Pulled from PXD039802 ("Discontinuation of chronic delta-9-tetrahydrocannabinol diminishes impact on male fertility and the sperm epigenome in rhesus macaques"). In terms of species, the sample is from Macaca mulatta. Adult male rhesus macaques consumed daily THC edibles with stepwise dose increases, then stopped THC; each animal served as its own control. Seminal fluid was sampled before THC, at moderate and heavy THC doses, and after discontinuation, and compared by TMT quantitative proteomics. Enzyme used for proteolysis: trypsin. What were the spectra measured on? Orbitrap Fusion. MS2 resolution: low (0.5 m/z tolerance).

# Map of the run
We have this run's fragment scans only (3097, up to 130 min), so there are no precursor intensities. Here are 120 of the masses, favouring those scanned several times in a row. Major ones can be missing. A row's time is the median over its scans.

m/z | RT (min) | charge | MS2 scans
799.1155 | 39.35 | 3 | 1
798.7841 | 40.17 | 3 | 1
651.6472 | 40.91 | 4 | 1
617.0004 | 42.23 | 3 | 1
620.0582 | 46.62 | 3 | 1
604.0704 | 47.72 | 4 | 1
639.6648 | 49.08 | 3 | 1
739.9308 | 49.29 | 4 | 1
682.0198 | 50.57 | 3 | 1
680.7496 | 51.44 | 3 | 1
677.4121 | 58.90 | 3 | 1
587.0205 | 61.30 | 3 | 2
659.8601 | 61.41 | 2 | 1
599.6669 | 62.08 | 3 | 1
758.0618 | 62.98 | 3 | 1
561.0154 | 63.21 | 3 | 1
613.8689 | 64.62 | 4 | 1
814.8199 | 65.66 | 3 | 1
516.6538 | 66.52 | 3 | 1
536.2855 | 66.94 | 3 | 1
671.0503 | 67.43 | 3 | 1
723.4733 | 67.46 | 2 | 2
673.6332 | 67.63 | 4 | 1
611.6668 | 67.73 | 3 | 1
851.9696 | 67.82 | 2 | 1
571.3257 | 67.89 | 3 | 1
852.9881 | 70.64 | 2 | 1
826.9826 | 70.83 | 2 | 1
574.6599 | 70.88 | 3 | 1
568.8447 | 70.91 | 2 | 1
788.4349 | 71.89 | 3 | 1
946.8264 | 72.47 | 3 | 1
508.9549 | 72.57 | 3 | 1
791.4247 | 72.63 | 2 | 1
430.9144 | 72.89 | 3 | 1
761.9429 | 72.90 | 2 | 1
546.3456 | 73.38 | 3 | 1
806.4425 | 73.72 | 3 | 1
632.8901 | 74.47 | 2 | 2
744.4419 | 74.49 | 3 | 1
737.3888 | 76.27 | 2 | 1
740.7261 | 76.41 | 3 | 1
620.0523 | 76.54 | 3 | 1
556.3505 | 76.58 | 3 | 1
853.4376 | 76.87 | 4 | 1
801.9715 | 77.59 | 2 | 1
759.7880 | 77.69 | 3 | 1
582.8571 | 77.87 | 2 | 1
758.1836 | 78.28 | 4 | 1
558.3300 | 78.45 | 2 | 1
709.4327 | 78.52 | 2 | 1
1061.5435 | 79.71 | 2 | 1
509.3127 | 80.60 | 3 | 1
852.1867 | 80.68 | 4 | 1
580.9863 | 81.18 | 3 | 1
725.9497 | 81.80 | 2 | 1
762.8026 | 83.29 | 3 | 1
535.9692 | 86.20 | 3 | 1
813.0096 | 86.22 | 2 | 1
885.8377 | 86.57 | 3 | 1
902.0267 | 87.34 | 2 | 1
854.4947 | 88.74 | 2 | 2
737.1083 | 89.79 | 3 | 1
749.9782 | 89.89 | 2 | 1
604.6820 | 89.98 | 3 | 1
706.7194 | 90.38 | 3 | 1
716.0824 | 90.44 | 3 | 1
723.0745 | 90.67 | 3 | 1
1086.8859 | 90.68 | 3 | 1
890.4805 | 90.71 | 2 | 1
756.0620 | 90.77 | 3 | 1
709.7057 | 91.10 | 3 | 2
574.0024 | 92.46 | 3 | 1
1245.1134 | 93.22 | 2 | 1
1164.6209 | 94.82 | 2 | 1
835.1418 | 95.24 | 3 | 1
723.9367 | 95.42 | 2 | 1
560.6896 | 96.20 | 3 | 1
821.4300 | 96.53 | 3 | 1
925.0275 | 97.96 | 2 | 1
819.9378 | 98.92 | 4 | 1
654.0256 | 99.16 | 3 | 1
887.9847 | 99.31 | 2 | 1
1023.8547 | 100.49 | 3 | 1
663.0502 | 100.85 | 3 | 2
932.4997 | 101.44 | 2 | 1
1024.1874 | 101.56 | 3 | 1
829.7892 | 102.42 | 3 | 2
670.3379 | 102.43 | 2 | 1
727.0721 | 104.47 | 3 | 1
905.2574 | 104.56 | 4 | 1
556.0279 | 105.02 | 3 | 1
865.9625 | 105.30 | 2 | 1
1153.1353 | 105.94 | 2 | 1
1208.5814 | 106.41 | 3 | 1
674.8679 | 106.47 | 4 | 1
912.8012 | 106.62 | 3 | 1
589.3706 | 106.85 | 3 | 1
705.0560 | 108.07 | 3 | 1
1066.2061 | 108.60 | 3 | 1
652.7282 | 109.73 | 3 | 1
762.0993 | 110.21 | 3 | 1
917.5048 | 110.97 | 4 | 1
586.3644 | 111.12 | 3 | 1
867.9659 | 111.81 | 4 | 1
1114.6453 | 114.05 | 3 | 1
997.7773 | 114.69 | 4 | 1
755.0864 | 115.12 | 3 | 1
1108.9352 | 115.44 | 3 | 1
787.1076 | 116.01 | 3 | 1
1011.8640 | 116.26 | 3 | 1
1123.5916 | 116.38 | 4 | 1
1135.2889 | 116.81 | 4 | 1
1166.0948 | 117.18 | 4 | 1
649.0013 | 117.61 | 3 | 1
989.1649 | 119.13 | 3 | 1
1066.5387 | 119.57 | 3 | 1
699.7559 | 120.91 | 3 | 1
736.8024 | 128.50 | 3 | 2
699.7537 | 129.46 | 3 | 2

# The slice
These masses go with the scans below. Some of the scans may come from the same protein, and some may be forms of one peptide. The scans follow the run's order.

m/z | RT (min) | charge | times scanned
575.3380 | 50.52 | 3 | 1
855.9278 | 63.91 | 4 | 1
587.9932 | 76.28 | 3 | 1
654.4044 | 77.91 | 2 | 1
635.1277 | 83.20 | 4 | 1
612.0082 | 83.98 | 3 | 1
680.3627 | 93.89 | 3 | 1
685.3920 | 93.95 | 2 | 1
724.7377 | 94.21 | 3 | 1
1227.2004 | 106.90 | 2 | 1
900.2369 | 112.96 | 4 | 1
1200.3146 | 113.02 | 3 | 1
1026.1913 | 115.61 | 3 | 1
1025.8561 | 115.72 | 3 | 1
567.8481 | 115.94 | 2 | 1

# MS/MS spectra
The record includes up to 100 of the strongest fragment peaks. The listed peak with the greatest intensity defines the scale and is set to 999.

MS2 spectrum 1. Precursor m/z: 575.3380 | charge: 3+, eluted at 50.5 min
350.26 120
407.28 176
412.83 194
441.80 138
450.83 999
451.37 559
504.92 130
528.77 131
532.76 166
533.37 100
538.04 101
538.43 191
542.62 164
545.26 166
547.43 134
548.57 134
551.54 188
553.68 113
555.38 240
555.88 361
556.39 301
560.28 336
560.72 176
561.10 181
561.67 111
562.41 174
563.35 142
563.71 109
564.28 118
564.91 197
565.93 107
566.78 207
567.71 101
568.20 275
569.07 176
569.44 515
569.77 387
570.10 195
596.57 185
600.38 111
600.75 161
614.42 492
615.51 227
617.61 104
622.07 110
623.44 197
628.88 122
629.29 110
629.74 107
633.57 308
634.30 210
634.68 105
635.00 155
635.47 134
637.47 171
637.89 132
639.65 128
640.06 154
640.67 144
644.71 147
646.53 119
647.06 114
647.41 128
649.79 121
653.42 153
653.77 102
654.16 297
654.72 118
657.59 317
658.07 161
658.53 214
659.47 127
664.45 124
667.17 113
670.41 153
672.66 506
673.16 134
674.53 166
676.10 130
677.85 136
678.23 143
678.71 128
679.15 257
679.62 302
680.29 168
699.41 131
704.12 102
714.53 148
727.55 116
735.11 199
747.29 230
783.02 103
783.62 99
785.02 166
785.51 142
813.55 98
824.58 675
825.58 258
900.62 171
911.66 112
Annotation: b6++ 450.83, y1 451.37, b8++ 555.88, b3 562.41, p-H2O+++ 569.44, y2 614.42, y2 isotope 615.51, b9++ 637.47, b4 699.41, y3 727.55, b5 813.55, y4 824.58, y4 isotope 825.58, b6 900.62, y5 911.66
Match: (tmtpro)-VTGHNSPLYK(tmtpro), probability 99%
From: Chitotriosidase-1 (CHIT1, F7E1Y2)

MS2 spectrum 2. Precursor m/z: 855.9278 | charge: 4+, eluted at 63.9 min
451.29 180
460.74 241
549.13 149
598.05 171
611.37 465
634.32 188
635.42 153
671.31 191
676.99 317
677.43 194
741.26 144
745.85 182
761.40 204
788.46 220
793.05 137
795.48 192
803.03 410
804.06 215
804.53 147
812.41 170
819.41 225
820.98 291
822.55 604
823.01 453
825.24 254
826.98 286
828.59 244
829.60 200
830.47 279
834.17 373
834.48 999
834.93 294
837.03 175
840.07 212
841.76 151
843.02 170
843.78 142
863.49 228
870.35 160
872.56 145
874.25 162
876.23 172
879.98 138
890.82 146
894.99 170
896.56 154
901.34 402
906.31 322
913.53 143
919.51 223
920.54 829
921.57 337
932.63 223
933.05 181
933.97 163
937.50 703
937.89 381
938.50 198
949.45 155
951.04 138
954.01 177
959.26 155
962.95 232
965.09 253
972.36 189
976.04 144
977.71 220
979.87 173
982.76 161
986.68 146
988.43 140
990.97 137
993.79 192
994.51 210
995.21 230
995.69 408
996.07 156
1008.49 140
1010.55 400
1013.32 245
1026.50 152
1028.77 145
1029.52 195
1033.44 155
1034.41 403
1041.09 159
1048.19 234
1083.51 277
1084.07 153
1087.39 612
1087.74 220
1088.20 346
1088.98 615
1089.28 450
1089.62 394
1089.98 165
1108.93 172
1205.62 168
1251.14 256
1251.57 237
Annotation: y1 451.29, y2 611.37, y6++ 676.99, y9++ 822.55, b16+++ 834.48, b5 863.49, y5 920.54, y5 isotope 921.57, b13++ 937.50, y11++ 976.04, b6 1010.55, b15++ 1034.41, y15++ 1205.62
Match: (tmtpro)-GIC(cam)NNFGNC(cam)QC(cam)FPGHK(tmtpro)PPDC(cam)K(tmtpro) as its M+1 isotope, probability 98%
From: ADAM metallopeptidase domain 18 (ADAM18, F7H3F8)

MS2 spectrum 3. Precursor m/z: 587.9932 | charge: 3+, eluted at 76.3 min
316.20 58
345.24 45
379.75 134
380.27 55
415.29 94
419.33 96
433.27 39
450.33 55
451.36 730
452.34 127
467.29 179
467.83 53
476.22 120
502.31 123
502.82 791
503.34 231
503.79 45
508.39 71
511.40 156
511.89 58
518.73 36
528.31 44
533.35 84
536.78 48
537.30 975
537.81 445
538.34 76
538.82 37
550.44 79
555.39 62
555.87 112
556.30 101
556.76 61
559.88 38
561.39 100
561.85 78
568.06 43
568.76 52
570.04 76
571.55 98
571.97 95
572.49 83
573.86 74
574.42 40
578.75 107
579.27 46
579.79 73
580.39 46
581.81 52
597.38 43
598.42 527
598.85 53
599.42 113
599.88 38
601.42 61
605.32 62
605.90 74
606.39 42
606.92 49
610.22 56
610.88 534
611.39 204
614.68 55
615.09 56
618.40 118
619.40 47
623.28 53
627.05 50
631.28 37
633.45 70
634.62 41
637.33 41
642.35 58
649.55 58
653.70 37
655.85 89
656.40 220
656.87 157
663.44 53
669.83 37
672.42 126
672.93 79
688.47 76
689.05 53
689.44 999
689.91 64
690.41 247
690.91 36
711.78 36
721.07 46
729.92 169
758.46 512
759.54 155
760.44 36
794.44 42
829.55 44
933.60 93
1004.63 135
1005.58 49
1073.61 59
Annotation: y3++ 379.75, b2-H2O or y4++ 415.29, b2 433.27, y1 451.36, y1 isotope 452.34, b7++ 467.29, b8++ 502.82, a3 533.35, y6++ 537.30, b3 561.39, y2 598.42, b4 618.40, b4 isotope 619.40, b10++ 656.40, b5-NH3 672.42, b5 689.44, y3 758.46, y3 isotope 759.54, y4 829.55, b7 933.60, b8 1004.63, b8 isotope 1005.58, y6 1073.61
Match: (tmtpro)-GAQGAPFAC(cam)FK(tmtpro), probability 99%
From: ADAM metallopeptidase domain 18 (ADAM18, F7H3F8)

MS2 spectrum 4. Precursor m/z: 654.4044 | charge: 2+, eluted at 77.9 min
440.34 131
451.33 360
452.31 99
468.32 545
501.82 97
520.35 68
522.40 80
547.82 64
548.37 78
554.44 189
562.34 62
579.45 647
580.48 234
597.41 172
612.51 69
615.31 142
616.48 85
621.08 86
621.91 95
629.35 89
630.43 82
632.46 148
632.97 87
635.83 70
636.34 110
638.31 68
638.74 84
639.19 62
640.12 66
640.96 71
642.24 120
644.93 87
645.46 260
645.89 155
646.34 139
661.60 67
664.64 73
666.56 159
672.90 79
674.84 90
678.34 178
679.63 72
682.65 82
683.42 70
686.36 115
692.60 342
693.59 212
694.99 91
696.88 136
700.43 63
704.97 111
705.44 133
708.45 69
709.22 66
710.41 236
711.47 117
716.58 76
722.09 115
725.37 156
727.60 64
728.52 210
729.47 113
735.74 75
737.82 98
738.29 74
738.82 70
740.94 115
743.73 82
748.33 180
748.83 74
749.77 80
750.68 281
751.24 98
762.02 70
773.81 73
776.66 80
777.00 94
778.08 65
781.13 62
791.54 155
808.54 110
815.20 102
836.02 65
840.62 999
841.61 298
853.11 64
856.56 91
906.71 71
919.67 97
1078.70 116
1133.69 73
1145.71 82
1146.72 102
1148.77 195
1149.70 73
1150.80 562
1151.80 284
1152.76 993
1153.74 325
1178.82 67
Annotation: a1 440.34, b1 468.32, y5-H2O 612.51, p-H2O++ 645.46, b3 678.34, b4 791.54, y7 840.62, y7 isotope 841.61, b5 919.67, b7 1133.69
Match: (tmtpro)-YPLIQTLR, probability 95%
From: Chitotriosidase-1 (CHIT1, F7E1Y2)

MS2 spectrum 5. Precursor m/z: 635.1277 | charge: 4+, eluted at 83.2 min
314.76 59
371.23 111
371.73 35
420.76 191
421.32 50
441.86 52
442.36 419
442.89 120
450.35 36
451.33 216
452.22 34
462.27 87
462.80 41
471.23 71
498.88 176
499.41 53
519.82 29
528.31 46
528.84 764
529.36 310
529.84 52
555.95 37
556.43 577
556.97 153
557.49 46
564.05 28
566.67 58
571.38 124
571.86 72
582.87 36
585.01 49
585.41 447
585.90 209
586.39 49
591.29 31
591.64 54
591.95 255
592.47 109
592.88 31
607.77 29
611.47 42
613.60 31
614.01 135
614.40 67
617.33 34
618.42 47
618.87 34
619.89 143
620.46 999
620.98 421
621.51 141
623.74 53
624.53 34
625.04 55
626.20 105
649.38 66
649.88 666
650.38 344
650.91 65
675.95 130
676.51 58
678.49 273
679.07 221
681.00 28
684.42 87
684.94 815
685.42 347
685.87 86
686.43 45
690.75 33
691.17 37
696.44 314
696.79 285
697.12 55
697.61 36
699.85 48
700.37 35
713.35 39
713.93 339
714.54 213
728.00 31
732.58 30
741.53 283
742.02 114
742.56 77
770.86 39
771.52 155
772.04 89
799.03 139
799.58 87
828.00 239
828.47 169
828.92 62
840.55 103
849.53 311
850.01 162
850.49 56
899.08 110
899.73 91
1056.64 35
Annotation: b3++ 371.23, b4++ 420.76, b1 442.36, y1 451.33, y1 isotope 452.22, y3++ 498.88, b6++ 528.84, y4++ 556.43, b7++ 585.41, y5++ 591.95, y6++ 620.46, b8++ 649.88, b9++ 678.49, y7++ 684.94, b13+++ 696.79, b10++ 713.93, b3 or y8++ 741.53, b11++ 771.52, y9++ 799.03, b12++ 828.00, b4 840.55, y10++ 849.53, y11++ 899.08, b6 1056.64
Match: (tmtpro)-HWLVTDIEGADLK(tmtpro)K(tmtpro), probability 99%
From: Phosphatidylethanolamine binding protein 4 (PEBP4, F6S0N0)

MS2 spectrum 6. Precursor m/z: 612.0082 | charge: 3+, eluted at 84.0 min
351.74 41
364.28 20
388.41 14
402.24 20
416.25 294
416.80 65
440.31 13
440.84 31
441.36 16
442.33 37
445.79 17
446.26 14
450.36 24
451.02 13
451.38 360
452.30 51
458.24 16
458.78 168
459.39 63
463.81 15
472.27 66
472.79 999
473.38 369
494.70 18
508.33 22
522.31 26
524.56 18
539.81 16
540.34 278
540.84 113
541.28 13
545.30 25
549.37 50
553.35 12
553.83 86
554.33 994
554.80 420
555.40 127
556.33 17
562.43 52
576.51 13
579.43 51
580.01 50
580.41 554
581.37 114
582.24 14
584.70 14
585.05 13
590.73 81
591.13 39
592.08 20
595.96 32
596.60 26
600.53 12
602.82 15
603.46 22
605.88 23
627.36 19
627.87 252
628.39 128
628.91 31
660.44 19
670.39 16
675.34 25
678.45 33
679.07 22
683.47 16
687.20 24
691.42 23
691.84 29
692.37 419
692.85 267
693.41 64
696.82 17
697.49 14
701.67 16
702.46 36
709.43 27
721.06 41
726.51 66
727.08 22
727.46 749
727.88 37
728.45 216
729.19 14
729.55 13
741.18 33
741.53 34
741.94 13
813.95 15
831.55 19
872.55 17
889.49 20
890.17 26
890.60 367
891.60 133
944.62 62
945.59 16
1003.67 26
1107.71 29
Annotation: b4++ 416.25, y1 451.38, b5++ 472.79, b6++ 554.33, y2-H2O 562.43, y2 580.41, b8++ 692.85, y3-H2O 709.43, y3 727.46, y4 890.60, y4 isotope 891.60, b5 944.62, b5 isotope 945.59, y5 1003.67, b6 1107.71
Match: (tmtpro)-FEHIIYM(ox)Q(deam)K(tmtpro), probability 55%; alternatively (tmtpro)-FEHIIYQ(deam)M(ox)K(tmtpro), probability 20%

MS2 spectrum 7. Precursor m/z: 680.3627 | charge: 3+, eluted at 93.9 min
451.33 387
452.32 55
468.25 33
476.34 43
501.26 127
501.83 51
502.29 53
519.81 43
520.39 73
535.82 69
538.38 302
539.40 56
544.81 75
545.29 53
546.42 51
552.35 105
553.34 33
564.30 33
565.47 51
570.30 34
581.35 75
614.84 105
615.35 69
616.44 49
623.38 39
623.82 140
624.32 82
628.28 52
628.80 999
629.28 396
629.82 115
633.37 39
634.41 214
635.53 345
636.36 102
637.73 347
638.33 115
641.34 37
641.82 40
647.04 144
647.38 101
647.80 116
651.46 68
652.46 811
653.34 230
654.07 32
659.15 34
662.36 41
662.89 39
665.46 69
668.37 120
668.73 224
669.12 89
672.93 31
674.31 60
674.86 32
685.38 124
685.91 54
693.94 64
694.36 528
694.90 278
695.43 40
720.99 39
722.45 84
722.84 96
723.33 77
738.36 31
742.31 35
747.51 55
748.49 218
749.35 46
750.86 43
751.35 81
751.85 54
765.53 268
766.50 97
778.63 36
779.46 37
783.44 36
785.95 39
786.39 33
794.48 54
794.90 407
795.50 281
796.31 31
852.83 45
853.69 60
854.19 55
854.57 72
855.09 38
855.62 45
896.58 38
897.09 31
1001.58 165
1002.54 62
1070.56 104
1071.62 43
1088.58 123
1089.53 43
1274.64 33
Annotation: y1 451.33, y1 isotope 452.32, b1 468.25, b6++ 501.26, y6++ 519.81, y2 538.38, y2 isotope 539.40, b2 581.35, y8++ or b8-H2O++ 628.80, y3-H2O 634.41, b8++ 637.73, y3 652.46, y3 isotope 653.34, b3 668.37, b9-H2O++ 685.38, b9++ 694.36, y4-H2O 747.51, y4-NH3 748.49, y4-NH3 isotope 749.35, b10++ 751.35, y4 765.53, y4 isotope 766.50, b4 783.44, b11++ 794.90, b5 854.57, b6 1001.58, b6 isotope 1002.54, b7-H2O 1070.56, b7-H2O isotope 1071.62, b7 1088.58, b7 isotope 1089.53, b8 1274.64
Match: (tmtpro)-YISDAM(ox)SWLNSK(tmtpro), probability 99%
From: Heat shock 70 kDa protein 4L (HSPA4L, A0A1D5R641)

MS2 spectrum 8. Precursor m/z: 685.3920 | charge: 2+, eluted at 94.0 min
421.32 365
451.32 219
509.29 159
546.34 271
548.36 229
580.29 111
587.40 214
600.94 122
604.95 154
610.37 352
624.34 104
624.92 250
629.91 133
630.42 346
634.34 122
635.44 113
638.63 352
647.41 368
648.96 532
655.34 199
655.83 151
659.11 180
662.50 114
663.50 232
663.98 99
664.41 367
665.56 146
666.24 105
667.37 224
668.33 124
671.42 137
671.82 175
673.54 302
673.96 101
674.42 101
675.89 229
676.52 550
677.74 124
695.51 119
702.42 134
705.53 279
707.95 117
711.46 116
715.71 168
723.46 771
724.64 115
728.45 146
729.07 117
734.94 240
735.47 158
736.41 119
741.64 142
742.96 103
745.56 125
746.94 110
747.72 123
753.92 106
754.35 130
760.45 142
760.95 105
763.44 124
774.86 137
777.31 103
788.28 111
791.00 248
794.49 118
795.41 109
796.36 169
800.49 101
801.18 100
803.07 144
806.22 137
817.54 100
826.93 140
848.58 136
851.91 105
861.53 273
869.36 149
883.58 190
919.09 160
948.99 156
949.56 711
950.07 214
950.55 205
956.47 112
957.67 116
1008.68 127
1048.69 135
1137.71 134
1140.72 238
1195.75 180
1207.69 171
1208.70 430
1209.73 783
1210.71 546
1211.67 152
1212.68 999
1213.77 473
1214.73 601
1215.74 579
Annotation: y3 421.32, b2 509.29, b3 610.37, y5 647.41, p-H2O++ 676.52, b4 723.46, b4 isotope 724.64, y6 760.45, y7 861.53, b6 949.56, y8 1008.68, b7 1048.69, b8 1195.75
Match: (tmtpro)-GFTIPEVFR, probability 99%
From: Chloride intracellular channel protein (CLIC1, H9EMZ8)

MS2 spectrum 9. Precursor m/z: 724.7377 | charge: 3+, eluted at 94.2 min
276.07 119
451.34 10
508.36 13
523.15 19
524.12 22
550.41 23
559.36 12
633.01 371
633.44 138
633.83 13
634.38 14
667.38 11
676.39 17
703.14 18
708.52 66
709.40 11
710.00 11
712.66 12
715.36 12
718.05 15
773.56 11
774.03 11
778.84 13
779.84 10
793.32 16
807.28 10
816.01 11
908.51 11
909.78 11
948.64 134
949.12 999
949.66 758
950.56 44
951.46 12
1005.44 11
Annotation: y2 276.07, b8-H2O++ 550.41, b9++ 633.01, y3 708.52, y3 isotope 709.40, b12++ 949.12
Match: (tmtpro)-VLNNVESGFSLK(tmtpro)PC(cam), probability 60%
From: Plasma kallikrein (KLKB1, A0A1D5Q7U7), if the peptide is right

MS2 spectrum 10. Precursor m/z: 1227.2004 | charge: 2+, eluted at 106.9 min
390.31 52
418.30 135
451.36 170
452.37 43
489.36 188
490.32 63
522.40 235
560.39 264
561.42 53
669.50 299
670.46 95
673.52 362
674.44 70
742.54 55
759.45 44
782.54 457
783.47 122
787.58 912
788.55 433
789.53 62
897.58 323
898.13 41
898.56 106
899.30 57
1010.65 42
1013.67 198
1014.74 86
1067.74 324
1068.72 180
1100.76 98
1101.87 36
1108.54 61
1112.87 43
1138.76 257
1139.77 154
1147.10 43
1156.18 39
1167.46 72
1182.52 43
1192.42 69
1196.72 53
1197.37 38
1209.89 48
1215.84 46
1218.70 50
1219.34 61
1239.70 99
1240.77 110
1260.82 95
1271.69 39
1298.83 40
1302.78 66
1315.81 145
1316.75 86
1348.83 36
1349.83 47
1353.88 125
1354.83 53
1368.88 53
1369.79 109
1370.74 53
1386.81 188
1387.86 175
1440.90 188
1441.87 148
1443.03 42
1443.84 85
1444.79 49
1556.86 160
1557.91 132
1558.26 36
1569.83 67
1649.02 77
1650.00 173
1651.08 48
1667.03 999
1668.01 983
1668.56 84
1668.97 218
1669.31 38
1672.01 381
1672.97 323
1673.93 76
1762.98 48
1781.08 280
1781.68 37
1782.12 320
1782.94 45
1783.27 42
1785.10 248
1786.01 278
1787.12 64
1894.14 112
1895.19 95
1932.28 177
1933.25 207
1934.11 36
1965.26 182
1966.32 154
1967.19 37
Annotation: a1 390.31, b1 418.30, y1 451.36, y1 isotope 452.37, b2 489.36, b2 isotope 490.32, y2 522.40, b3 560.39, b3 isotope 561.42, y3 669.50, y3 isotope 670.46, b4 673.52, b4 isotope 674.44, y4 782.54, y4 isotope 783.47, b5 787.58, b5 isotope 788.55, y5 897.58, y6 1010.65, b7 1013.67, b7 isotope 1014.74, y7 1067.74, y7 isotope 1068.72, b8 1100.76, b8 isotope 1101.87, y8 1138.76, y8 isotope 1139.77, b9-H2O 1196.72, y9 1239.70, b10-NH3 1298.83, b10 1315.81, b10 isotope 1316.75, y10 1353.88, y10 isotope 1354.83, b11-H2O 1368.88, b11-NH3 1369.79, b11-NH3 isotope 1370.74, b11 1386.81, b11 isotope 1387.86, y11 1440.90, y11 isotope 1441.87, b12 1443.84, b12 isotope 1444.79, b13 1556.86, b13 isotope 1557.91, y12 1569.83, y13-H2O 1649.02, y13-NH3 1650.00, y13-NH3 isotope 1651.08, y13 1667.03, y13 isotope 1668.01, b14 1672.01, b14 isotope 1672.97, y14-H2O 1762.98, y14 1781.08, b15 1785.10, b15 isotope 1786.01, y15 1894.14, y15 isotope 1895.19, y16 1965.26, y16 isotope 1966.32
Match: (tmtpro)-LAALNPESNTAGLDIFAK(tmtpro), probability 99%
From: Chloride intracellular channel protein (CLIC1, H9EMZ8)

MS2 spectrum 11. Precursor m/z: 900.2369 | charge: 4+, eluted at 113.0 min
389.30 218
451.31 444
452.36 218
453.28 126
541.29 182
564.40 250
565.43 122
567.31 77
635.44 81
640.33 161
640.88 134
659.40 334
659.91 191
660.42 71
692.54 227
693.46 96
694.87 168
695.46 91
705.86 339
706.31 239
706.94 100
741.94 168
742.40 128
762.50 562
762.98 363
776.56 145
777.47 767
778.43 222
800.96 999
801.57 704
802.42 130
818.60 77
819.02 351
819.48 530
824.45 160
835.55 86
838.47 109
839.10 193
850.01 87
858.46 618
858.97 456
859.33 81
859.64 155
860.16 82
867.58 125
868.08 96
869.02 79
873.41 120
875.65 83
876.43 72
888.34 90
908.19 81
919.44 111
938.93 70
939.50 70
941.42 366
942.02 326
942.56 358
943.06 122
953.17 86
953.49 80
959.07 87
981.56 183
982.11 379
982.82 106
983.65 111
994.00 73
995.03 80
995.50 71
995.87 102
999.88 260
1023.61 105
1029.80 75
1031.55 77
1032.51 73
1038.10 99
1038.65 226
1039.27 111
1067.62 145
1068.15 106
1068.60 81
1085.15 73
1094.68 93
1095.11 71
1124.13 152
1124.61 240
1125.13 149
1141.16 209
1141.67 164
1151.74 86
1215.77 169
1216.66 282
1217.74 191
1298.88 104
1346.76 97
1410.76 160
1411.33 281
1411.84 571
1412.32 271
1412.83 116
Annotation: y1 451.31, y7++ 567.31, b4-H2O or y9++ 659.40, b5 776.56, y4 777.47, y4 isotope 778.43, y12++ 800.96, y13++ 858.46, y14++ 908.19, b15++ 942.02, y15++ 981.56, y16++ 1038.10, y17++ 1094.68, b19++ 1141.16, b23++ 1346.76, b11 1410.76, b24++ 1411.33, y23++ 1411.84
Match: (tmtpro)-FPGAVEGATYILLM(ox)VDPDAPSRAEPTQK(tmtpro), probability 99%
From: Phosphatidylethanolamine binding protein 4 (PEBP4, F6S0N0)

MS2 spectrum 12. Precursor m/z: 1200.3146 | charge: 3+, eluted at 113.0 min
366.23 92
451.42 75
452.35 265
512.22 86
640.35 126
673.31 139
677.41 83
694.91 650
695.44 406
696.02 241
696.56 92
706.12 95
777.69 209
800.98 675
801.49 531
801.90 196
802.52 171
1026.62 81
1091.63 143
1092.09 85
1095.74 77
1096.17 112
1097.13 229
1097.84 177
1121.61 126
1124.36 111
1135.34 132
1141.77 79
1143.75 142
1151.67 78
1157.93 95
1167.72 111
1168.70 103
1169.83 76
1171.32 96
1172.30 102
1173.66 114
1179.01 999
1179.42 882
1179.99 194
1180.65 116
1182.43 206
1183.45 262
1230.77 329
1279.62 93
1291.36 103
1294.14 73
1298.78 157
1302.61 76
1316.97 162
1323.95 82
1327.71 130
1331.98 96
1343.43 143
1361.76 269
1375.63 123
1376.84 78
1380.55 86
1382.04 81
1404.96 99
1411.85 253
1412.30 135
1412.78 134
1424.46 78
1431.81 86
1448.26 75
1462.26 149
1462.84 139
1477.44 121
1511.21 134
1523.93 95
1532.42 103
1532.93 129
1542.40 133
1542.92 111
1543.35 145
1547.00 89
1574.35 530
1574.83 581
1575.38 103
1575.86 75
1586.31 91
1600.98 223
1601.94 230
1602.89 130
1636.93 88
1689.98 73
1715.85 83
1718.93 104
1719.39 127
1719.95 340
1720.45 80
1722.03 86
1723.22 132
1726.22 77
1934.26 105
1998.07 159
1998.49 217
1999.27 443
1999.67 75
Annotation: y1 451.42, b1 452.35, b4 677.41, y10++ 694.91, y4 777.69, y12++ 800.98, b12 1523.93, y12 1600.98, y12 isotope 1601.94, b13 1636.93, y13 1715.85, b16 1998.07
Match: (tmtpro)-FPGAVEGATYILLM(ox)VDPDAPSRAEPTQK(tmtpro) as its M+1 isotope, probability 25%
From: Phosphatidylethanolamine binding protein 4 (PEBP4, F6S0N0), if the peptide is right

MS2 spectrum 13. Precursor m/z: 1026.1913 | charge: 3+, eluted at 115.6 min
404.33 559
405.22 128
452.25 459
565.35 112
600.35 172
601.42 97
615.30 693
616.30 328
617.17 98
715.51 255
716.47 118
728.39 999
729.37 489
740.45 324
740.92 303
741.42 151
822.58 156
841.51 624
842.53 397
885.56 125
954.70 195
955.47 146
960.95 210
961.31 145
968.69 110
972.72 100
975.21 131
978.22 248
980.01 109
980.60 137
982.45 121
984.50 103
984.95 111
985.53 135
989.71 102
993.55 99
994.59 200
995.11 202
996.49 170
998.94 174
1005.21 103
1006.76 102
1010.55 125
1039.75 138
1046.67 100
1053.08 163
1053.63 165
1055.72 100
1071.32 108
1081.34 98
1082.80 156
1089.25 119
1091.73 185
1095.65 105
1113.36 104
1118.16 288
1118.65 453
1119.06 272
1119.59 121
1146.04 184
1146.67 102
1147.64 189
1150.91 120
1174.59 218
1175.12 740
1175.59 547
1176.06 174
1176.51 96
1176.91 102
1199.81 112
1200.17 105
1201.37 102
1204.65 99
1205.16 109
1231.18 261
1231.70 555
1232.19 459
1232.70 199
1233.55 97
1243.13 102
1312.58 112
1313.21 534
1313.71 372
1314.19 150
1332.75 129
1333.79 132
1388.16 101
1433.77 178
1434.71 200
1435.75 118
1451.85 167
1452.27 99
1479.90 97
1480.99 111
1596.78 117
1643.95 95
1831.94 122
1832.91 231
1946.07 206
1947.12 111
Annotation: b1 404.33, b1 isotope 405.22, y3 452.25, b3 600.35, y4 615.30, y4 isotope 616.30, b4 715.51, b4 isotope 716.47, y5 728.39, y5 isotope 729.37, b11++ 740.92, b12++ 822.58, y6 841.51, y6 isotope 842.53, y7 954.70, b16++ 980.60, b7 984.50, b17-H2O++ 1053.08, b18++ 1118.65, b8 1147.64, b19++ 1175.12, y9 or b9 1204.65, b20++ 1231.70, b21++ 1313.21, b10 1333.79, y12 1433.77, y12 isotope 1434.71, b23++ 1451.85, y13 1596.78, b12 1643.95
Match: (tmtpro)-VPVDPATYGQ(deam)FYGGDSYIILYNYR, probability 50%; alternatively (tmtpro)-VPVDPATYGQFYGGDSYIILYNYR as its M+1 isotope, probability 25%
From: Gelsolin (GSN, F7HP21), if the peptide is right

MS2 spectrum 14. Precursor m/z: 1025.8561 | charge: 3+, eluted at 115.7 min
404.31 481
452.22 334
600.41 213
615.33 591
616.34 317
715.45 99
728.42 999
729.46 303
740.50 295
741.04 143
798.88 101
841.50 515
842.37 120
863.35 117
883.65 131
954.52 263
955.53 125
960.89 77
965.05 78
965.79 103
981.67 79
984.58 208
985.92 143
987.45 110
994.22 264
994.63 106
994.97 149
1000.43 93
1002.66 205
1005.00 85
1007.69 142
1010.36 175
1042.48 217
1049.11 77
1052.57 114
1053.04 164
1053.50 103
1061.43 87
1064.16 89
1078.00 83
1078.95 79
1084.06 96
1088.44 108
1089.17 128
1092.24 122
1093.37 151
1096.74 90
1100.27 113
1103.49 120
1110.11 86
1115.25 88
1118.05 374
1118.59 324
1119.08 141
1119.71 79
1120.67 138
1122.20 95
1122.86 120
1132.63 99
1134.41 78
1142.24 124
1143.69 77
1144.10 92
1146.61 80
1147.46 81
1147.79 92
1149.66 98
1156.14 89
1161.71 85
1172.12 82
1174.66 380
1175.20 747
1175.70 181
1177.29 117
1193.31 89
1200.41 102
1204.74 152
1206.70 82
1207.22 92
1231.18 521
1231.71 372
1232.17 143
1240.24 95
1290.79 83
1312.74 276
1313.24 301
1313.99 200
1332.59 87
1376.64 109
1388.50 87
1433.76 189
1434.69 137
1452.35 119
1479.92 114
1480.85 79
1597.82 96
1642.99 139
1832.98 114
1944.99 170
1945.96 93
Annotation: b1 404.31, y3 452.22, b3 600.41, y4 615.33, y4 isotope 616.34, b4 715.45, y5 728.42, y5 isotope 729.46, y13++ 798.88, y6 841.50, y6 isotope 842.37, b6 883.65, y7 954.52, y7 isotope 955.53, y16++ 965.05, b7 984.58, b17-H2O++ 1052.57, b18++ 1118.05, y19++ 1132.63, b8 1147.79, b19++ 1174.66, y9 or b9 1204.74, b20++ 1231.18, b21++ 1312.74, y11 1376.64, y12 1433.76, y12 isotope 1434.69, b11 1479.92, b11 isotope 1480.85, b12 1642.99
Match: (tmtpro)-VPVDPATYGQFYGGDSYIILYNYR, probability 99%
From: Gelsolin (GSN, F7HP21)

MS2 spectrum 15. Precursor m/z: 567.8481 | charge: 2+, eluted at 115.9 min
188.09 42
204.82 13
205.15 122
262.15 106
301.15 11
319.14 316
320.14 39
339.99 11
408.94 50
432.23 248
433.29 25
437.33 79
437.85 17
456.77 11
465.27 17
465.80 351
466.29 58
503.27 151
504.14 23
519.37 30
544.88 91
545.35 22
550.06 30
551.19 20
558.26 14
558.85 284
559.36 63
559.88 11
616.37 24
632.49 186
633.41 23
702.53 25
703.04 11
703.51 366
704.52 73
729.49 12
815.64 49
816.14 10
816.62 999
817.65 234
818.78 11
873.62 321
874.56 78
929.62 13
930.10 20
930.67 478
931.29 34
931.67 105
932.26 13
Annotation: y1-NH3 188.09, y1 205.15, y2 262.15, y3 319.14, y4 432.23, y4 isotope 433.29, y5 503.27, y5 isotope 504.14, b2 519.37, p-H2O++ 558.85, y6 616.37, b3 632.49, b3 isotope 633.41, b4 703.51, b4 isotope 704.52, b5 816.62, b5 isotope 817.65, b6 873.62, b6 isotope 874.56, b7 930.67
Match: (tmtpro)-TLLAIGGW, probability 99%
From: Chitotriosidase-1 (CHIT1, F7E1Y2)

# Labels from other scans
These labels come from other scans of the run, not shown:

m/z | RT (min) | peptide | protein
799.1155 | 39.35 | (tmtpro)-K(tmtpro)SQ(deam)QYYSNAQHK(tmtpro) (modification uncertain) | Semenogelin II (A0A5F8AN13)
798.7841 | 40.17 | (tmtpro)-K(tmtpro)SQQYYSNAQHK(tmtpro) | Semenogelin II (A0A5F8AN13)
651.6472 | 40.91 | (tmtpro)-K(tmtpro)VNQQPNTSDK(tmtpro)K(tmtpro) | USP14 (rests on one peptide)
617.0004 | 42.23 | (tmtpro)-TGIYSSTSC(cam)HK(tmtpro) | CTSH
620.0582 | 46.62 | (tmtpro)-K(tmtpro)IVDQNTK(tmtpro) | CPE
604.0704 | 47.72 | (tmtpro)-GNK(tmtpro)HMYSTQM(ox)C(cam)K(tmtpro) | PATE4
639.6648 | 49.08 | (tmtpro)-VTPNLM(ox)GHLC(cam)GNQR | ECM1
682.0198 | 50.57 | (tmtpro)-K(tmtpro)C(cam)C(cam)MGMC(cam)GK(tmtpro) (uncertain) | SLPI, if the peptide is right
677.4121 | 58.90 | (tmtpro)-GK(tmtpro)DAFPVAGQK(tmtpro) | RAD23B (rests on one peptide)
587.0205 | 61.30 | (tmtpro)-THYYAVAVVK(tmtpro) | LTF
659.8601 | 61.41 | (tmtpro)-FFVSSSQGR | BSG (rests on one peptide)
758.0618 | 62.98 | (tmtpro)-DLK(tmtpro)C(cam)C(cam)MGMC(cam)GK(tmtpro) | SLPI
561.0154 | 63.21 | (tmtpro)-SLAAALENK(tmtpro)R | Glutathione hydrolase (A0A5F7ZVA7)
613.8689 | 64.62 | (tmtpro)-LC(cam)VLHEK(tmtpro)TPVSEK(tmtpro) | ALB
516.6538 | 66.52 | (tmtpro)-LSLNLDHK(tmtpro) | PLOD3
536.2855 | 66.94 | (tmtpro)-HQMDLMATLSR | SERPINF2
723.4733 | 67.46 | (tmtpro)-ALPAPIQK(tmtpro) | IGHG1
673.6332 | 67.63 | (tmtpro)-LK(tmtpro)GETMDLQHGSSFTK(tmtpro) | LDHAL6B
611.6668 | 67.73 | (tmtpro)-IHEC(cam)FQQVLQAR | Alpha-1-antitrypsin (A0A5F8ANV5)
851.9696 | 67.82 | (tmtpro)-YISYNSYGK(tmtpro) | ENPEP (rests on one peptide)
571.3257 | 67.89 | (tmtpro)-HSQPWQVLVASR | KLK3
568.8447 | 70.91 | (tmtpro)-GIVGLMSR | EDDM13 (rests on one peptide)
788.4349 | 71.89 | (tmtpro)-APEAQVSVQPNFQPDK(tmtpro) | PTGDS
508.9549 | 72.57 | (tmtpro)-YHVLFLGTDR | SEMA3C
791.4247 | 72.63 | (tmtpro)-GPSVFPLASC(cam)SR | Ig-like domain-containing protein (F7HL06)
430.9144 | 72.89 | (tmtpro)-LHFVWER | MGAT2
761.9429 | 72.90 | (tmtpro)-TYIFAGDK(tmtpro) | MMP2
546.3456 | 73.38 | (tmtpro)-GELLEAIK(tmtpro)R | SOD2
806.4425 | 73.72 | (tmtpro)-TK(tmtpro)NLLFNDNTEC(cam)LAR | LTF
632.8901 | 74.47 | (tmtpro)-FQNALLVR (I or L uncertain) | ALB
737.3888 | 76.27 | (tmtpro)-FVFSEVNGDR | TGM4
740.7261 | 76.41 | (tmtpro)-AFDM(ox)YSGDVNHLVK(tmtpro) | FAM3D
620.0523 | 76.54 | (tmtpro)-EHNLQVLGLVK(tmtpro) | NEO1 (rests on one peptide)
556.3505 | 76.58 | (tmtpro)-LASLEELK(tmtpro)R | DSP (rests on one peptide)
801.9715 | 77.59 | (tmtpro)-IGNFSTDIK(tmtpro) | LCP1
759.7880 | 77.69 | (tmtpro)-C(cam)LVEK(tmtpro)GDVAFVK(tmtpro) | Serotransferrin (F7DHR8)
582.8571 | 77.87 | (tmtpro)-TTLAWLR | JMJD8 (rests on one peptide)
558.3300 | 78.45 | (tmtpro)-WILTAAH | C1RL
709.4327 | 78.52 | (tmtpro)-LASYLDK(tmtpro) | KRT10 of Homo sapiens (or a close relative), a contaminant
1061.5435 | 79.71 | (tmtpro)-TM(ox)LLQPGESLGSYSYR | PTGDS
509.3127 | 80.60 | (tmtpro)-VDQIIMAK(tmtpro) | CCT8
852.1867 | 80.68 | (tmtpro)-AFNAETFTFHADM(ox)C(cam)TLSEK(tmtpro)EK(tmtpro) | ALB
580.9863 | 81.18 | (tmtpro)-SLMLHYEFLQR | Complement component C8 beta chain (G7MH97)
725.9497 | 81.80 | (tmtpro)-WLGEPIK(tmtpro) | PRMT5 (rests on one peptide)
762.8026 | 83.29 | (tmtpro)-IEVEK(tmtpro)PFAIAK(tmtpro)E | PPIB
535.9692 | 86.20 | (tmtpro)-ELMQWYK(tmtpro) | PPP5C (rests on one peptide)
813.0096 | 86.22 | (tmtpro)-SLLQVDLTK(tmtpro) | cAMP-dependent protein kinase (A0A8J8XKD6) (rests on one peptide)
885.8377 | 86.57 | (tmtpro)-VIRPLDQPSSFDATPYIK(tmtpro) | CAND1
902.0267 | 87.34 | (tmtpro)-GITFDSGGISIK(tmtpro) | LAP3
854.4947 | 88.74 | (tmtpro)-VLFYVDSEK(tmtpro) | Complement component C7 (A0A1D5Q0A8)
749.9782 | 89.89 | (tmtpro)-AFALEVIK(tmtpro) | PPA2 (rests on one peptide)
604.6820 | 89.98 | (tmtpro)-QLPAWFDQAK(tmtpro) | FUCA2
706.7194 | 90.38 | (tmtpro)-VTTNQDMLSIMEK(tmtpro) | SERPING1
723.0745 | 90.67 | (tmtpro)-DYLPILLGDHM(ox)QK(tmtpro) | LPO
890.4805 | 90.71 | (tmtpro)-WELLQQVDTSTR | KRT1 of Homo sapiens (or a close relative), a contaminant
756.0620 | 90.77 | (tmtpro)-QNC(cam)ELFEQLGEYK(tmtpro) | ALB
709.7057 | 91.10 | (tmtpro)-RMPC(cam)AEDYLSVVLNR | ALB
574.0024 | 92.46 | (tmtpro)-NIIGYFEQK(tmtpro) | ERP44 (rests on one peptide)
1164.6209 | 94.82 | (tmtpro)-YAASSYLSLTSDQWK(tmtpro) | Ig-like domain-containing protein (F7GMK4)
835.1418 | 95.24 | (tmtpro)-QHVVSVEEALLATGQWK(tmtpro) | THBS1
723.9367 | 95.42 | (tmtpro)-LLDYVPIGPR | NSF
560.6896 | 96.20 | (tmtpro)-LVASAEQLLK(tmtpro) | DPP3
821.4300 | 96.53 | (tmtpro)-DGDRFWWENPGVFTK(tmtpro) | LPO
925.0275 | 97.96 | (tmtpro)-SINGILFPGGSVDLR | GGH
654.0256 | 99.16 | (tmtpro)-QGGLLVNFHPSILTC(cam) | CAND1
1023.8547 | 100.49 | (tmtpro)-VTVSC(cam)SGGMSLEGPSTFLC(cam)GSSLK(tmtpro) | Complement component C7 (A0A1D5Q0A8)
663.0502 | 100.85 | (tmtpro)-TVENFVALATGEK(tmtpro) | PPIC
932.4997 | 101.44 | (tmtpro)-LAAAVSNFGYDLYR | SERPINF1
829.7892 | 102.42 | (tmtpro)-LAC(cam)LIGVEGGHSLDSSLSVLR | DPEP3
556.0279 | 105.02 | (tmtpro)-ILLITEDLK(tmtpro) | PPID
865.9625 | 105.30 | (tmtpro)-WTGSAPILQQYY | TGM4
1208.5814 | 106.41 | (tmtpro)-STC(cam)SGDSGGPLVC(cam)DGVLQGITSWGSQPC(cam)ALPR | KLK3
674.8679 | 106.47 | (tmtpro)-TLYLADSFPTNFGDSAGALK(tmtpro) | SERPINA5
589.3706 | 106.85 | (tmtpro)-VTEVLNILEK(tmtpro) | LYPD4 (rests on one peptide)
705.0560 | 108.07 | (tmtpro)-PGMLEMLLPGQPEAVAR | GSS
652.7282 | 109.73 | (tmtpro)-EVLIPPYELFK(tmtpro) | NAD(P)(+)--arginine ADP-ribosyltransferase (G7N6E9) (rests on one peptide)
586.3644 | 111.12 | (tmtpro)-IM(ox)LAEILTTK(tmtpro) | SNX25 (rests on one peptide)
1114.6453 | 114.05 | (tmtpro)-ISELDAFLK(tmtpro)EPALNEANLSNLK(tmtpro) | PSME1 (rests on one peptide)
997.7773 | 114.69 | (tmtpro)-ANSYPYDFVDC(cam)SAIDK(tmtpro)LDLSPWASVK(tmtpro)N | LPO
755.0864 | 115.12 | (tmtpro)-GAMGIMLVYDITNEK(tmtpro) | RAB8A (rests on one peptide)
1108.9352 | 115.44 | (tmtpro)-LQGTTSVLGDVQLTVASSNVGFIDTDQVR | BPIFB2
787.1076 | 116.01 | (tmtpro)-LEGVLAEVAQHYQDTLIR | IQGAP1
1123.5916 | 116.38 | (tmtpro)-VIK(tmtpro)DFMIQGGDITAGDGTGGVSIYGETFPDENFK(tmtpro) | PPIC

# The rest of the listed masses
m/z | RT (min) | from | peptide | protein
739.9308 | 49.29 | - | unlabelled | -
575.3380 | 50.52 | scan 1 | (tmtpro)-VTGHNSPLYK(tmtpro) | CHIT1
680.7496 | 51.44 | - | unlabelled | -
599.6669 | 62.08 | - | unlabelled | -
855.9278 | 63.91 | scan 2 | (tmtpro)-GIC(cam)NNFGNC(cam)QC(cam)FPGHK(tmtpro)PPDC(cam)K(tmtpro) as its M+1 isotope | ADAM18
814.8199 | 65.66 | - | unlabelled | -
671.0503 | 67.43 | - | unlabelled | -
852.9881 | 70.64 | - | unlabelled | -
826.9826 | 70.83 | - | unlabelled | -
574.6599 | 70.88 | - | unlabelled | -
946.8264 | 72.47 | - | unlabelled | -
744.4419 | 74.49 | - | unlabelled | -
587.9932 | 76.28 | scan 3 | (tmtpro)-GAQGAPFAC(cam)FK(tmtpro) | ADAM18
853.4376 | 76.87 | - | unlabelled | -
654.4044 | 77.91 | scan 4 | (tmtpro)-YPLIQTLR | CHIT1
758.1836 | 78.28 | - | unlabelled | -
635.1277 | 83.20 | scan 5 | (tmtpro)-HWLVTDIEGADLK(tmtpro)K(tmtpro) | PEBP4
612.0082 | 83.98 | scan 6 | (tmtpro)-FEHIIYM(ox)Q(deam)K(tmtpro) (uncertain) | -
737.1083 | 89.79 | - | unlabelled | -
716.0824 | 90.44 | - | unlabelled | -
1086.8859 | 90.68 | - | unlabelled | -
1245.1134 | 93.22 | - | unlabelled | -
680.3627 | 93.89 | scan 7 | (tmtpro)-YISDAM(ox)SWLNSK(tmtpro) | HSPA4L
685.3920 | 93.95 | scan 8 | (tmtpro)-GFTIPEVFR | CLIC1
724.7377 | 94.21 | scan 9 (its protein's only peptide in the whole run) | (tmtpro)-VLNNVESGFSLK(tmtpro)PC(cam) (uncertain) | KLKB1, if the peptide is right (rests on one peptide)
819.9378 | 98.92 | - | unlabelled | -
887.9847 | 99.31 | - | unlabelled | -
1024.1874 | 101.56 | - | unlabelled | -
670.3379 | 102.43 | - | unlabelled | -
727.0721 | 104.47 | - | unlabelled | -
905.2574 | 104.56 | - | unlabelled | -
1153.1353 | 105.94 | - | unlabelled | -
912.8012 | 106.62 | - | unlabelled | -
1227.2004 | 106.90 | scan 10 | (tmtpro)-LAALNPESNTAGLDIFAK(tmtpro) | CLIC1
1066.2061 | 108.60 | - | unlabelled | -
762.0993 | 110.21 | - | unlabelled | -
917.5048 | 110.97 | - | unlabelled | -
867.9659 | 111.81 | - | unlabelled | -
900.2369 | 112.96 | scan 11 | (tmtpro)-FPGAVEGATYILLM(ox)VDPDAPSRAEPTQK(tmtpro) | PEBP4
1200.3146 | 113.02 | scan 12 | (tmtpro)-FPGAVEGATYILLM(ox)VDPDAPSRAEPTQK(tmtpro) as its M+1 isotope (only a guess) | PEBP4, if the peptide is right
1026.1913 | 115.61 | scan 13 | (tmtpro)-VPVDPATYGQ(deam)FYGGDSYIILYNYR (only a guess) | GSN, if the peptide is right
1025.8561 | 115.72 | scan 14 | (tmtpro)-VPVDPATYGQFYGGDSYIILYNYR | GSN
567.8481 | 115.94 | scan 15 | (tmtpro)-TLLAIGGW | CHIT1
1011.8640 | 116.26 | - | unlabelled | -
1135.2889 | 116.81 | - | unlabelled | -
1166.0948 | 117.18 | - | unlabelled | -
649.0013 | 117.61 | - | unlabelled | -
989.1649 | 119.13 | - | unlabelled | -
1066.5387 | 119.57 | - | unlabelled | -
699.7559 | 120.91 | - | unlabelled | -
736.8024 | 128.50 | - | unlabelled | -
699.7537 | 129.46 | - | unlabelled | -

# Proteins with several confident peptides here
- Scans 1, 4 and 15: 3 peptides of Chitotriosidase-1 (CHIT1, F7E1Y2). These scans cover residues 107-114, 236-245 and 390-397 of its 481 residues.
- Scans 2 and 3: 2 peptides of ADAM metallopeptidase domain 18 (ADAM18, F7H3F8). These scans cover residues 509-519 and 634-654 of its 739 residues.
- Scans 5 and 11: 2 peptides of Phosphatidylethanolamine binding protein 4 (PEBP4, F6S0N0). These scans cover residues 81-108 and 112-125 of its 223 residues. Scan 12 may belong here too.
- Scans 8 and 10: 2 peptides of Chloride intracellular channel protein (CLIC1, H9EMZ8). These scans cover residues 96-113 and 196-204 of its 241 residues.